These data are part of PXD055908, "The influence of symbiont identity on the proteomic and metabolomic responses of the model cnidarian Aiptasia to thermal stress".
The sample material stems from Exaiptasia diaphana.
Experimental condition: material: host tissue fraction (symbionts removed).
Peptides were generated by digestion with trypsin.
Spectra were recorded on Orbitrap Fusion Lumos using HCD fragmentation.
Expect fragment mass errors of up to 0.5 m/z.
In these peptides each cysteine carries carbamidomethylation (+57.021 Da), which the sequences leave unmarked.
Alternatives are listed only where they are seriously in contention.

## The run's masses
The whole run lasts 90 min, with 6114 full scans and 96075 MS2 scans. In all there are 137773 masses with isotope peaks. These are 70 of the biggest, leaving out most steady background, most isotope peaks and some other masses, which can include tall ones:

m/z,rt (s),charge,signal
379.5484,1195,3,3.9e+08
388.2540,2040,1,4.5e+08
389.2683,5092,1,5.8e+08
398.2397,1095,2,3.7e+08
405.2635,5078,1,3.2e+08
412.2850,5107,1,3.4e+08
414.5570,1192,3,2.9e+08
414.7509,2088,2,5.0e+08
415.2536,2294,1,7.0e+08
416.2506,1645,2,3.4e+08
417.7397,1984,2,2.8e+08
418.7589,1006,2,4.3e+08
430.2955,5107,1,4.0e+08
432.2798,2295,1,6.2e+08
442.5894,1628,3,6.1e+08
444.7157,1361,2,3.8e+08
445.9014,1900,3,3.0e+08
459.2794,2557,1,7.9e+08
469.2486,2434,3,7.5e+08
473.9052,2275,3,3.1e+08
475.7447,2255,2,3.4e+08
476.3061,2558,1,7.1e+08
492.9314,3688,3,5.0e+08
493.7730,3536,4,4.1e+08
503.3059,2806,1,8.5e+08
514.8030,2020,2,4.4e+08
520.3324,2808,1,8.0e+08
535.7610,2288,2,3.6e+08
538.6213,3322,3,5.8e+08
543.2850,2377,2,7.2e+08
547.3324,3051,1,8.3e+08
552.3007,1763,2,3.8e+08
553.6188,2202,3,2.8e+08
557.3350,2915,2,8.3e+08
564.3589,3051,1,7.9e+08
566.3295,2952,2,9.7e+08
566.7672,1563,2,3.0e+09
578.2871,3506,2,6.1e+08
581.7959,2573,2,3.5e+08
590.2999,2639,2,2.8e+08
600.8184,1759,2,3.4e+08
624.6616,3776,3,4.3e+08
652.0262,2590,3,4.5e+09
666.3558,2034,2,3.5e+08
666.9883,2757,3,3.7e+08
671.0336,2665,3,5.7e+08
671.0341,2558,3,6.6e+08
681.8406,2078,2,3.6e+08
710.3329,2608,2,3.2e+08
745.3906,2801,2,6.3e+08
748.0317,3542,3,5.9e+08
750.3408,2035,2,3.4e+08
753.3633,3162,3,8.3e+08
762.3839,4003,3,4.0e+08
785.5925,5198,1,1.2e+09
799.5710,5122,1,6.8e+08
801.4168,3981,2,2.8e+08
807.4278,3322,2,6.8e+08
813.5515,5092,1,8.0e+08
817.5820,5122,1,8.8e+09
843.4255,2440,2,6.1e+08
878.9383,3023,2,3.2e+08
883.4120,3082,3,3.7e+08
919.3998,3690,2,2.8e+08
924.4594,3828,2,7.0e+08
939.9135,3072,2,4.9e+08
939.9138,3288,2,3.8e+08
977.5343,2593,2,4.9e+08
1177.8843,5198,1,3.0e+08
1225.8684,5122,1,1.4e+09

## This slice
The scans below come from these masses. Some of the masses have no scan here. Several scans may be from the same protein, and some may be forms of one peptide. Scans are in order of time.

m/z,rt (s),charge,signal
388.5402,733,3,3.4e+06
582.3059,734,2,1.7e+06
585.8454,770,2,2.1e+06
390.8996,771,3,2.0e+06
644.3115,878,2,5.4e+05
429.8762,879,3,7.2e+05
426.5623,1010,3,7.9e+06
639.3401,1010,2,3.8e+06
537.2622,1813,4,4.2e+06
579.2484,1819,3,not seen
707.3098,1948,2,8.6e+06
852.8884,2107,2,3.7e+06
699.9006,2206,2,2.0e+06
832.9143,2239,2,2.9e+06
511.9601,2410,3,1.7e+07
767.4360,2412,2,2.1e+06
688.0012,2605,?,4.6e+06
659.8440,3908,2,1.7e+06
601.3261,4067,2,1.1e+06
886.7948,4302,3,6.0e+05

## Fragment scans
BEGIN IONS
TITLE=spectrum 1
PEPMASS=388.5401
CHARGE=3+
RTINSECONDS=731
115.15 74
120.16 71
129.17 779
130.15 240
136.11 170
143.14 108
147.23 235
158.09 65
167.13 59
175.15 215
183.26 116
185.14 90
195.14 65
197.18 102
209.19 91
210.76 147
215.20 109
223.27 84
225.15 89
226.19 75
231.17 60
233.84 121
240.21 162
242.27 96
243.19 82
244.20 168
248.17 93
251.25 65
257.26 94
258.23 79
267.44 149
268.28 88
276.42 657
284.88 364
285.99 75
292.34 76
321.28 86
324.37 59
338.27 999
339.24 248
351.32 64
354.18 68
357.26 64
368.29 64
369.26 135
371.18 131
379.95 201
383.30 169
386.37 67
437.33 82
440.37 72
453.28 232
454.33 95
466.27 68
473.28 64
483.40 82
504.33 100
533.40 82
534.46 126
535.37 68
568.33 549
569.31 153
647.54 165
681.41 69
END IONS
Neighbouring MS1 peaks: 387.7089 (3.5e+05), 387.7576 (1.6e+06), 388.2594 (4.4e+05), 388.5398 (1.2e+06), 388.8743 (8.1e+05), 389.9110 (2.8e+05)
Fragment annotation: [(175.15, "y1 +R"), (338.27, "y2 +Y"), (453.28, "y3 +D"), (568.33, "y4 +D"), (284.88, "y4^2+"), (681.41, "y5 +I"), (257.26, "b2 +KK"), (129.17, "b2^2+"), (386.37, "b3 +E"), (483.40, "b4 +P"), (242.27, "b4^2+"), (276.42, "b7^3+ +IDD"), (240.21, "b2-17"), (368.29, "b3-18"), (369.26, "b3-17"), (136.11, "imm(Y)"), (569.31, "y4 iso1")]
Best candidate: KKEPIDDYR [99%]
Protein: Uncharacterized protein (A0A913X9N1)

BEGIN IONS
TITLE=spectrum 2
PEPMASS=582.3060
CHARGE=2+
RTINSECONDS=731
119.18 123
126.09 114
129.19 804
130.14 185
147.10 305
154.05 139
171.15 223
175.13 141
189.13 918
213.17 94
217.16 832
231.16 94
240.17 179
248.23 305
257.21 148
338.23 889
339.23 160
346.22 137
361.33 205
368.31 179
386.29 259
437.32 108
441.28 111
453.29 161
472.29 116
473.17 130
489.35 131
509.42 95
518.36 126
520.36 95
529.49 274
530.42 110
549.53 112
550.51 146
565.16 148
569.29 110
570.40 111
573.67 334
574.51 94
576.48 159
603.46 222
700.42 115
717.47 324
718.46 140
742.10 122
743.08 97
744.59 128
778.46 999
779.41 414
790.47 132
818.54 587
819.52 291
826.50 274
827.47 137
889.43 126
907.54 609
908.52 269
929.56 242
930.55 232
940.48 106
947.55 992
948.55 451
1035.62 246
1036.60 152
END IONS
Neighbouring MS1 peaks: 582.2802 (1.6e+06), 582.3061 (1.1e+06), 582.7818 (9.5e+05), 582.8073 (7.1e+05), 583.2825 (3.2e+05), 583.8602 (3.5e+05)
Same neutral mass as scan 1, in a different charge state and at about the same time. Recurring here: scan 1's b2, b3, y1, y2 and y3.
Fragment annotation: [(175.13, "y1 +R"), (338.23, "y2 +Y"), (453.29, "y3 +D"), (778.46, "y6 +PID"), (907.54, "y7 +E"), (1035.62, "y8 +K"), (518.36, "y8^2+"), (257.21, "b2 +KK"), (386.29, "b3 +E"), (826.50, "b7"), (889.43, "y7-18"), (240.17, "b2-17"), (368.31, "b3-18"), (573.67, "precursor-18^2+"), (779.41, "y6 iso1"), (827.47, "b7 iso1"), (908.52, "y7 iso1"), (1036.60, "y8 iso1")]
Best candidate: KKEPIDDYR [99%]
Protein: Uncharacterized protein (A0A913X9N1)

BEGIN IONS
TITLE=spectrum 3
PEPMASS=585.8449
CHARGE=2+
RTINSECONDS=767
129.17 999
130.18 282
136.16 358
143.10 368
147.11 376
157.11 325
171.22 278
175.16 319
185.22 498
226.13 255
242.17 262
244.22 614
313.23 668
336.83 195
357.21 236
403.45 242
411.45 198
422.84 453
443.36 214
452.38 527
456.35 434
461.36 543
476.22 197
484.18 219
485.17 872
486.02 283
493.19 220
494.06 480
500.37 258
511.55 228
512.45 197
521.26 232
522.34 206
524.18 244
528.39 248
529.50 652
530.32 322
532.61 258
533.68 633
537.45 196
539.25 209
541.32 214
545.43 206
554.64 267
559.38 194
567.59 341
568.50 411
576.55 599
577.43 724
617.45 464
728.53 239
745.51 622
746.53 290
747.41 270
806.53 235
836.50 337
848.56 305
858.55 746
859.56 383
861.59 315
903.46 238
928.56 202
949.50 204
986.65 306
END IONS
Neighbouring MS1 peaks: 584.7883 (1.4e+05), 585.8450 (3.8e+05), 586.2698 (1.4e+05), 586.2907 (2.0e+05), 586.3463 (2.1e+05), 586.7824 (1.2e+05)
Fragment annotation: [(147.11, "y1 +K"), (244.22, "y2 +P"), (617.45, "y6"), (745.51, "y7 +Q"), (858.55, "y8 +I"), (986.65, "y9 +Q"), (494.06, "y9^2+"), (529.50, "y10^2+ +A"), (185.22, "b2 +LA"), (313.23, "b3 +Q"), (129.17, "y1-18"), (226.13, "y2-18"), (537.45, "b5-17"), (157.11, "a2"), (746.53, "y7 iso1"), (859.56, "y8 iso1")]
Best candidate: LAQIQSGKTPK [99%]
Protein: Uncharacterized protein (A0A913X9N1)

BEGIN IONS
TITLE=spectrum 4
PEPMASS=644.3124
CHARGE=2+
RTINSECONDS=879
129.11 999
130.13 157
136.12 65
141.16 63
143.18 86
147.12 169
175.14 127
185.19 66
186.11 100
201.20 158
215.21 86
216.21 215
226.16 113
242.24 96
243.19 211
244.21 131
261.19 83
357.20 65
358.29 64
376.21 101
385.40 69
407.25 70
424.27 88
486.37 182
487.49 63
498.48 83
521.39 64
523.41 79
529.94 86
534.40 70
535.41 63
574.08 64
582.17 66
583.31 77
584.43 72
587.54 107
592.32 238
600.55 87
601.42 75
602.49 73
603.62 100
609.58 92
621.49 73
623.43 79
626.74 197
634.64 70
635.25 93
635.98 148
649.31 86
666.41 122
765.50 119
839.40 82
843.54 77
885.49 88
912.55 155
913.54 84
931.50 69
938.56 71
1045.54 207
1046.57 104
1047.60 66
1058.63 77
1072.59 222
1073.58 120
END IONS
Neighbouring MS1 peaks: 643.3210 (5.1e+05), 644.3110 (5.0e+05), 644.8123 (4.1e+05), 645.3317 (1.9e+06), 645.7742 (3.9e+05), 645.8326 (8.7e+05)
Fragment annotation: [(147.12, "y1 +K"), (261.19, "y2 +N"), (424.27, "y3 +Y"), (666.41, "y5 +NQ"), (765.50, "y6 +V"), (912.55, "y7 +F"), (1072.59, "y8 +C"), (216.21, "b2 +SK"), (376.21, "b3 +C"), (523.41, "b4 +F"), (129.11, "y1-18"), (243.19, "y2-18"), (407.25, "y3-17"), (534.40, "y4-18"), (635.25, "precursor-18^2+"), (136.12, "imm(Y)"), (913.54, "y7 iso1"), (1073.58, "y8 iso1")]
Best candidate: SKCFVNQYNK [98%]
Protein: Uncharacterized protein (A0A913X9N1)

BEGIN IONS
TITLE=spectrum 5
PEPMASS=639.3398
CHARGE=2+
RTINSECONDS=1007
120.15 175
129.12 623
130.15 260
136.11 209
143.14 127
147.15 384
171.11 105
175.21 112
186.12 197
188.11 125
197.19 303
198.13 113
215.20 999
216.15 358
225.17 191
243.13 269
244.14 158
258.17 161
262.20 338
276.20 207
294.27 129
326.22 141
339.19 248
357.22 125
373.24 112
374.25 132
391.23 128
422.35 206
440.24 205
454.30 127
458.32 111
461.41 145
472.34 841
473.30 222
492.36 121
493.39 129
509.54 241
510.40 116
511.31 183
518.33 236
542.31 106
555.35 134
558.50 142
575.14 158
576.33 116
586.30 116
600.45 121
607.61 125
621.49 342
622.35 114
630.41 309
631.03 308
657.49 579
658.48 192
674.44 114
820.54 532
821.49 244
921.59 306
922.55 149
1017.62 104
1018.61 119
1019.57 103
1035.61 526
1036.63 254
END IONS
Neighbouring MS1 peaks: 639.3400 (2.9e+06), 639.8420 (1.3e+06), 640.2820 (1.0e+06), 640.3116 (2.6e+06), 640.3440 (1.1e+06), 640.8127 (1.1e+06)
Fragment annotation: [(147.15, "y1 +K"), (262.20, "y2 +D"), (472.34, "y4 +PI"), (600.45, "y5 +K"), (657.49, "y6 +G"), (820.54, "y7 +Y"), (921.59, "y8 +T"), (461.41, "y8^2+"), (1035.61, "y9 +N"), (518.33, "y9^2+"), (243.13, "b2 +EI"), (357.22, "b3 +N"), (458.32, "b4 +T"), (621.49, "b5 +Y"), (129.12, "y1-18"), (454.30, "y4-18"), (1017.62, "y9-18"), (1018.61, "y9-17"), (225.17, "b2-18"), (339.19, "b3-18"), (440.24, "b4-18"), (215.20, "a2"), (630.41, "precursor-18^2+"), (136.11, "imm(Y)"), (473.30, "y4 iso1"), (622.35, "b5 iso1"), (658.48, "y6 iso1"), (821.49, "y7 iso1"), (922.55, "y8 iso1"), (1036.63, "y9 iso1")]
Best candidate: EINTYGKPIDK [99%]
Protein: Uncharacterized protein (A0A913X9N1)

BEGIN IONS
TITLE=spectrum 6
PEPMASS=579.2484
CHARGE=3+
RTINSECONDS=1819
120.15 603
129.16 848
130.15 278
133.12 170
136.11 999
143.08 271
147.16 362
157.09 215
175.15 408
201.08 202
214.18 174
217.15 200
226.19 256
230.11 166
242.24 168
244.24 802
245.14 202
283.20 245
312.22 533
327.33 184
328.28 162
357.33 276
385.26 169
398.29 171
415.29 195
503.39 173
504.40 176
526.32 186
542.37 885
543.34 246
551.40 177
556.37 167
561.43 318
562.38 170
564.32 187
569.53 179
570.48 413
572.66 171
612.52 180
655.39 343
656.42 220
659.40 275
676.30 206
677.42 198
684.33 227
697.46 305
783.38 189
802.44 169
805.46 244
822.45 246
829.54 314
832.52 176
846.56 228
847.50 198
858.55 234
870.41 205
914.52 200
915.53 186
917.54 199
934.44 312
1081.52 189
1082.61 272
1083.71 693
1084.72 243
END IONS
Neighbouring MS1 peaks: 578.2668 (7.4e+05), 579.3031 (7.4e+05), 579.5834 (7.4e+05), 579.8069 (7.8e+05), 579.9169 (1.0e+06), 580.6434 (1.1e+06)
Fragment annotation: [(175.15, "y1 +R"), (312.22, "y2 +H"), (214.18, "y3^2+ +D"), (542.37, "y4 +D"), (655.39, "y5 +I"), (802.44, "y6 +F"), (676.30, "b5"), (805.46, "b6 +E"), (934.44, "b7 +E"), (1081.52, "b8 +F"), (120.15, "imm(F)"), (543.34, "y4 iso1")]
Best candidate: (ac)-M(ox)NRDTEEFIDDHR [99%]
Protein: Uncharacterized protein (A0A913X9N1)

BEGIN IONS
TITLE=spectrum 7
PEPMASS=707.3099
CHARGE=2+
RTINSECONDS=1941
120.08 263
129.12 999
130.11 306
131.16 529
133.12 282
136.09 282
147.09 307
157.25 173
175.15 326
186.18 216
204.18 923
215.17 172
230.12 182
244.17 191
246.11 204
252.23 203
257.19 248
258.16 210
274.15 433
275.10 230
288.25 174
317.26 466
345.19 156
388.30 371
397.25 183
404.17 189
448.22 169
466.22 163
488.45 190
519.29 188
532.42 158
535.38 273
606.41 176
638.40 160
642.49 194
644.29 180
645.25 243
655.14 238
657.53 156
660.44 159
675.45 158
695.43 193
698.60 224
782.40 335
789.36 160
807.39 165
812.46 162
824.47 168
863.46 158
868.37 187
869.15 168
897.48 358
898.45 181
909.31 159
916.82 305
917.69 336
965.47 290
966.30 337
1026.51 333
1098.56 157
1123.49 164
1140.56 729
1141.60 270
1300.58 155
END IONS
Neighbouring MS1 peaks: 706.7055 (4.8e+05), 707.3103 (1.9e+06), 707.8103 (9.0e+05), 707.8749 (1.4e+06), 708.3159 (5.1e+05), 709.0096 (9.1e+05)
Fragment annotation: [(147.09, "y1 +K"), (204.18, "y2 +G"), (317.26, "y3 +I"), (388.30, "y4 +A"), (535.38, "y5 +F"), (695.43, "y6 +C"), (782.40, "y7 +S"), (897.48, "y8 +D"), (1026.51, "y9 +E"), (1140.56, "y10 +N"), (1300.58, "y11 +C"), (274.15, "b2 +IC"), (129.12, "y1-18"), (186.18, "y2-18"), (1123.49, "y10-17"), (246.11, "a2"), (698.60, "precursor-18^2+"), (120.08, "imm(F)"), (898.45, "y8 iso1"), (1141.60, "y10 iso1")]
Best candidate: ICNEDSCFAIGK [99%]
Protein: Uncharacterized protein (A0A913X9N1)

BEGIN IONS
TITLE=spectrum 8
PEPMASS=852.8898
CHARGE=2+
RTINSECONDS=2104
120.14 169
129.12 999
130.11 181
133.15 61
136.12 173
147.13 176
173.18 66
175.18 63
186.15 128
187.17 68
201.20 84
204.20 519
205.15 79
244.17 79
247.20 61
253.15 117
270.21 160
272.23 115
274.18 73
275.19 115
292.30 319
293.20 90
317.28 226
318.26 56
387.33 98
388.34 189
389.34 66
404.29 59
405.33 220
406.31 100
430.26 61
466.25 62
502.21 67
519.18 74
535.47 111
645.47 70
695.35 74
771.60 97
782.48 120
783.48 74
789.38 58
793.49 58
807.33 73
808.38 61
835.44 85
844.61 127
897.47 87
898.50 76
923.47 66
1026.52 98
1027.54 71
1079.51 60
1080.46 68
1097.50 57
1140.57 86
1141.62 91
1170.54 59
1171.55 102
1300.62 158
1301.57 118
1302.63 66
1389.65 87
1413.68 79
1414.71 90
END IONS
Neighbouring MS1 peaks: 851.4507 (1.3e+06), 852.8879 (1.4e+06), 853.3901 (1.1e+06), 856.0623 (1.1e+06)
Against scan 7, the neutral mass is about 291.16 Da heavier. The peaks in common include scan 7's y3, y5, y6, y7, y8, y9, y10 and y11.
Fragment annotation: [(147.13, "y1 +K"), (204.20, "y2 +G"), (317.28, "y3 +I"), (535.47, "y5 +FA"), (695.35, "y6 +C"), (782.48, "y7 +S"), (897.47, "y8 +D"), (1026.52, "y9 +E"), (1140.57, "y10 +N"), (1300.62, "y11 +C"), (1413.68, "y12 +I"), (771.60, "y13^2+ +K"), (292.30, "b2 +YK"), (405.33, "b3 +I"), (923.47, "b7"), (1170.54, "b9 +SC"), (129.12, "y1-18"), (186.15, "y2-18"), (274.18, "b2-18"), (275.19, "b2-17"), (387.33, "b3-18"), (388.34, "y4 or b3-17"), (120.14, "imm(F)"), (783.48, "y7 iso1"), (1027.54, "y9 iso1"), (1301.57, "y11 iso1")]
Best candidate: YKICNEDSCFAIGK [99%]
Protein: Uncharacterized protein (A0A913X9N1)

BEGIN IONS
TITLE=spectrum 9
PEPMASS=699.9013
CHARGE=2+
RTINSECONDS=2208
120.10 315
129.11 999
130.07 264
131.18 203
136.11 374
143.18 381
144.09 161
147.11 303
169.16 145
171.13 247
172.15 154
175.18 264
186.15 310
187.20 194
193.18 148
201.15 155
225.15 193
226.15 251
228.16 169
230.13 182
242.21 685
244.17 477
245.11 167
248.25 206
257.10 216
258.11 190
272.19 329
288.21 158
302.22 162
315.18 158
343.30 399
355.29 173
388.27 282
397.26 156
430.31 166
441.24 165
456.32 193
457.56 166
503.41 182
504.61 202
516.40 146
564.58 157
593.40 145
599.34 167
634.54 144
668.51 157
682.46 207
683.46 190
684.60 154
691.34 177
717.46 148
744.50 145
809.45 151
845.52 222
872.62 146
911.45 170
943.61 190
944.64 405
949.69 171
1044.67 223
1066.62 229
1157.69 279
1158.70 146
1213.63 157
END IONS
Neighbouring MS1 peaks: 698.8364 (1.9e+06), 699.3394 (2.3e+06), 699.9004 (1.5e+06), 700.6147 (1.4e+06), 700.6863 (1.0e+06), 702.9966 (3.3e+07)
Fragment annotation: [(147.11, "y1 +K"), (244.17, "y2 +P"), (343.30, "y3 +V"), (430.31, "y4 +S"), (744.50, "y7 +SQV"), (872.62, "y8 +Q"), (943.61, "y9 +A"), (1044.67, "y10 +T"), (1157.69, "y11 +L"), (242.21, "b2 +LQ"), (355.29, "b3 +L"), (456.32, "b4 +T"), (129.11, "y1-18"), (226.15, "y2-18"), (225.15, "b2-17"), (1158.70, "y11 iso1")]
Best candidate: LQLTAQSQVSVPK [99%]
Protein: Menin (A0A913XBH8)

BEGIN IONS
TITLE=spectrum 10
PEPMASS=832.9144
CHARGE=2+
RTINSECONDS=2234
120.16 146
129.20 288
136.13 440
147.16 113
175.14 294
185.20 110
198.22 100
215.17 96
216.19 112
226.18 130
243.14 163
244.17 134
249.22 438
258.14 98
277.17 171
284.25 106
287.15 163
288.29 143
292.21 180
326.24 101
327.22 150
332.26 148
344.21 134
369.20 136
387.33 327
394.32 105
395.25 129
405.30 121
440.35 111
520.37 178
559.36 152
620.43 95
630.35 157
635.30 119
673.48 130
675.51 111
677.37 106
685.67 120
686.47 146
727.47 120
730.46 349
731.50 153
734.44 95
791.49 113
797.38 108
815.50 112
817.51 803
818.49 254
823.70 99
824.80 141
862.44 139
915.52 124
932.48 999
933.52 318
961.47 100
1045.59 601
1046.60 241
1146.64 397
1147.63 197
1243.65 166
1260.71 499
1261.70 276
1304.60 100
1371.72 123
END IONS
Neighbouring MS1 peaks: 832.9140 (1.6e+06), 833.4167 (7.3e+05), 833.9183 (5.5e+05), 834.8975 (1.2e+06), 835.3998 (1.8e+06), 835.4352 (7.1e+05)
Fragment annotation: [(175.14, "y1 +R"), (288.29, "y2 +I"), (387.33, "y3 +V"), (559.36, "y5 +GD"), (673.48, "y6 +N"), (730.46, "y7 +G"), (817.51, "y8 +S"), (932.48, "y9 +D"), (1045.59, "y10 +L"), (1146.64, "y11 +T"), (1260.71, "y12 +N"), (277.17, "b2 +LY"), (405.30, "b3 +Q"), (620.43, "b5 +NT"), (915.52, "y9-17"), (1243.65, "y12-17"), (1371.72, "y13-17"), (249.22, "a2"), (136.13, "imm(Y)"), (731.50, "y7 iso1"), (818.49, "y8 iso1"), (933.52, "y9 iso1"), (1046.60, "y10 iso1"), (1147.63, "y11 iso1"), (1261.70, "y12 iso1")]
Best candidate: LYQNTLDSGNGDVIR [99%]
Protein: Uncharacterized protein (A0A913X9N1)

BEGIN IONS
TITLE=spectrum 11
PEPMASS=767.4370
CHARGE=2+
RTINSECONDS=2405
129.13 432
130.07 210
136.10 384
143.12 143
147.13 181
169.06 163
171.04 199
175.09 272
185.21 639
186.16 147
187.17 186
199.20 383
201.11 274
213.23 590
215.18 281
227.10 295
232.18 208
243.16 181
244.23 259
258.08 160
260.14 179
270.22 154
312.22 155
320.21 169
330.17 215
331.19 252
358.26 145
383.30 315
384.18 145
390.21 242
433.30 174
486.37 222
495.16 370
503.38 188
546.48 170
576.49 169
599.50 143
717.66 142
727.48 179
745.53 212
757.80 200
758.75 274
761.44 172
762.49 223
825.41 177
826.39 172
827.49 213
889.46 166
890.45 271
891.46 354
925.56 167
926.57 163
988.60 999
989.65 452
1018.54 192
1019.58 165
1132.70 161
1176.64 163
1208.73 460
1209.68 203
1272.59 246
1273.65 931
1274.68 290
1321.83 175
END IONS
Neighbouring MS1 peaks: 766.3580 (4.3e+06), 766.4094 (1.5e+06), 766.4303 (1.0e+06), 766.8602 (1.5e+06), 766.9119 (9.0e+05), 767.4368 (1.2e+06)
Fragment annotation: [(147.13, "y1 +K"), (244.23, "y2 +P"), (358.26, "y3 +N"), (486.37, "y4 +K"), (599.50, "y5 +I"), (762.49, "y6 +Y"), (891.46, "y7 +E"), (988.60, "y8 +P"), (495.16, "y8^2+"), (576.49, "y9^2+ +Y"), (1208.73, "y10 +G"), (1321.83, "y11 +I"), (213.23, "b2 +VL"), (383.30, "b4 +IG"), (546.48, "b5 +Y"), (1176.64, "b10"), (129.13, "y1-18"), (185.21, "a2"), (758.75, "precursor-18^2+"), (136.10, "imm(Y)"), (989.65, "y8 iso1"), (1209.68, "y10 iso1")]
Best candidate: VLIGYPEYIKNPK [99%]
Protein: Uncharacterized protein (A0A913X9N1)

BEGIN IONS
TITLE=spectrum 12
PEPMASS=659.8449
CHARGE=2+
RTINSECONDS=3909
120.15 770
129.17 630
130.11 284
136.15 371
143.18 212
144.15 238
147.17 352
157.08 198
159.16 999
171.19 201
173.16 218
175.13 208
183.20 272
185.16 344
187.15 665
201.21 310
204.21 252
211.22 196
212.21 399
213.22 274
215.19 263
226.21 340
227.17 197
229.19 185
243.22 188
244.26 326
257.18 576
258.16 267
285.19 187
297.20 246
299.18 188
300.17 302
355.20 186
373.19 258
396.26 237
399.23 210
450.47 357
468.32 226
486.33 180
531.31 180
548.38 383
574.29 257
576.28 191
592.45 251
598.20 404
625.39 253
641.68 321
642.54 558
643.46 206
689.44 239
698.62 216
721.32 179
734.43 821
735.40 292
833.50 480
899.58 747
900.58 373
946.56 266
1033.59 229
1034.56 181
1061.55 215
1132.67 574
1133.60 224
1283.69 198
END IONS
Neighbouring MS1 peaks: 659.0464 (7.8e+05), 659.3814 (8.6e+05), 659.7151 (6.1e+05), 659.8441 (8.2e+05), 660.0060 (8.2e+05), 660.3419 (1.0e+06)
Fragment annotation: [(147.17, "y1 +K"), (548.38, "y5"), (734.43, "y6 +W"), (833.50, "y7 +V"), (946.56, "y8 +L"), (1061.55, "y9 +D"), (1132.67, "y10 +A"), (187.15, "b2 +SV"), (258.16, "b3 +A"), (373.19, "b4 +D"), (486.33, "b5 +L"), (129.17, "y1-18"), (201.21, "y2-17"), (355.20, "b4-18"), (468.32, "b5-18"), (531.31, "y5-17 or y9^2+"), (735.40, "y6 iso1"), (1133.60, "y10 iso1")]
Best candidate: SVADLVWGCLAK [99%]
Protein: Menin (A0A913XBH8)

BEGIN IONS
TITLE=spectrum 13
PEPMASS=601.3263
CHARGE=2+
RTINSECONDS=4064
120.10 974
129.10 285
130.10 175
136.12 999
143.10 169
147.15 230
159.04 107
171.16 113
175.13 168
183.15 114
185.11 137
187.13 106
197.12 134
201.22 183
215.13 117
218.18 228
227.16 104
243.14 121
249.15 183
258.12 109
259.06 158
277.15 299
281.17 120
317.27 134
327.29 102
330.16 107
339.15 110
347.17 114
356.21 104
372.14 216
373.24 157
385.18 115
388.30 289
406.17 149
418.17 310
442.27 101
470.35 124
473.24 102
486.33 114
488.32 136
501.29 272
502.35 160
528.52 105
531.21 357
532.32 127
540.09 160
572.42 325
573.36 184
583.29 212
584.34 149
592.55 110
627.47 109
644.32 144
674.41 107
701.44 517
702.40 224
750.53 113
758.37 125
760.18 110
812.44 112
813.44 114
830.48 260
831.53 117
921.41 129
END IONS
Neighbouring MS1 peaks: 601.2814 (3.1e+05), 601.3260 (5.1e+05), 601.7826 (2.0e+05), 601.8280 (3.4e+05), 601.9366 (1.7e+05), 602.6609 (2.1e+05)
Fragment annotation: [(147.15, "y1 +K"), (218.18, "y2 +A"), (317.27, "y3 +V"), (388.30, "y4 +A"), (572.42, "y6 +AI"), (701.44, "y7 +E"), (830.48, "y8 +E"), (372.14, "b3 +(pyro)-QIF"), (129.10, "y1-18"), (812.44, "y8-18"), (813.44, "y8-17"), (197.12, "a2"), (473.24, "a4"), (501.29, "b4 or y5"), (592.55, "precursor-18^2+"), (120.10, "imm(F)"), (702.40, "y7 iso1"), (831.53, "y8 iso1")]
Best candidate: (pyro)-QIFEEAIAVAK [99%]
Protein: Menin (A0A913XBH8)

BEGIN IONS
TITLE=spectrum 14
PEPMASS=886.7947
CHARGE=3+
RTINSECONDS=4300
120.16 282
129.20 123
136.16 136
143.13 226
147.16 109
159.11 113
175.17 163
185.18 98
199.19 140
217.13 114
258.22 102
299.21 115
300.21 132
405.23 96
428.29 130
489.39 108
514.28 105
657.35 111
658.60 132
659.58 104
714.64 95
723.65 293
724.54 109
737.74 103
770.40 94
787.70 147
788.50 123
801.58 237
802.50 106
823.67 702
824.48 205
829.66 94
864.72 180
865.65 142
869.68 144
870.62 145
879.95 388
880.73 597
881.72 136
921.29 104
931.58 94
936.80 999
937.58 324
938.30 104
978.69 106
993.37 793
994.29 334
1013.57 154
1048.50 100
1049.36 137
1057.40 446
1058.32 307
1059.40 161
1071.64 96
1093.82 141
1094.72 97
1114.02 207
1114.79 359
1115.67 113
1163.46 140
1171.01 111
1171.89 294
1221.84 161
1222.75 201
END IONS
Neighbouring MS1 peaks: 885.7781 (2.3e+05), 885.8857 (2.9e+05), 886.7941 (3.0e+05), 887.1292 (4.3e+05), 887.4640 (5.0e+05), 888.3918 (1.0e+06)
Fragment annotation: [(175.17, "y1 +R"), (801.58, "y7"), (723.65, "y12^2+"), (879.95, "y15^2+ +IAE"), (936.80, "y16^2+ +L"), (993.37, "y17^2+ +L"), (1057.40, "y18^2+ +Q"), (1114.02, "y19^2+ +N"), (1221.84, "y21^2+ +TN"), (217.13, "b2 +DT"), (199.19, "b2-18"), (300.21, "b3-18"), (770.40, "b7-17"), (823.67, "y14^2+ or b14^2+"), (1013.57, "y9 or b9"), (120.16, "imm(F)"), (802.50, "y7 iso1")]
Best candidate: DTTNNQLLIAEERFPDLVSVVER [99%]
Protein: SH2 domain-containing protein (A0A913YBH0)

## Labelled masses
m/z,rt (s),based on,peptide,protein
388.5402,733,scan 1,KKEPIDDYR,Uncharacterized protein (A0A913X9N1)
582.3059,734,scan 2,KKEPIDDYR,Uncharacterized protein (A0A913X9N1)
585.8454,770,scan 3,LAQIQSGKTPK,Uncharacterized protein (A0A913X9N1)
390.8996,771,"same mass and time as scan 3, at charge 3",LAQIQSGKTPK,Uncharacterized protein (A0A913X9N1)
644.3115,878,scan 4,SKCFVNQYNK,Uncharacterized protein (A0A913X9N1)
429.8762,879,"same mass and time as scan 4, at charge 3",SKCFVNQYNK,Uncharacterized protein (A0A913X9N1)
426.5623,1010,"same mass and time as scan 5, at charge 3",EINTYGKPIDK,Uncharacterized protein (A0A913X9N1)
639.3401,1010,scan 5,EINTYGKPIDK,Uncharacterized protein (A0A913X9N1)
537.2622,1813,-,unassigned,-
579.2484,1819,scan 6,(ac)-M(ox)NRDTEEFIDDHR,Uncharacterized protein (A0A913X9N1)
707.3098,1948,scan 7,ICNEDSCFAIGK,Uncharacterized protein (A0A913X9N1)
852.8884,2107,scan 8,YKICNEDSCFAIGK,Uncharacterized protein (A0A913X9N1)
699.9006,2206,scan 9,LQLTAQSQVSVPK,Menin (A0A913XBH8)
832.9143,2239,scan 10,LYQNTLDSGNGDVIR,Uncharacterized protein (A0A913X9N1)
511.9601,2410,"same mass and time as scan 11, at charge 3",VLIGYPEYIKNPK,Uncharacterized protein (A0A913X9N1)
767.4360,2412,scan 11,VLIGYPEYIKNPK,Uncharacterized protein (A0A913X9N1)
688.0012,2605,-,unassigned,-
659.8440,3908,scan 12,SVADLVWGCLAK,Menin (A0A913XBH8)
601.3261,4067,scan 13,(pyro)-QIFEEAIAVAK,Menin (A0A913XBH8)
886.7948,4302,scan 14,DTTNNQLLIAEERFPDLVSVVER,SH2 domain-containing protein (A0A913YBH0)

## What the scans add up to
- Scans 1, 2, 3, 4, 5, 6, 7, 8, 10 and 11: 9 peptides of Uncharacterized protein (A0A913X9N1). These scans cover residues 1-13, 64-77, 279-289, 302-310, 359-373, 472-484, 514-524 and 613-622 of its 740 residues.
- Scans 9, 12 and 13: 3 peptides of Menin (A0A913XBH8). These scans cover residues 98-109, 279-289 and 474-486 of its 538 residues.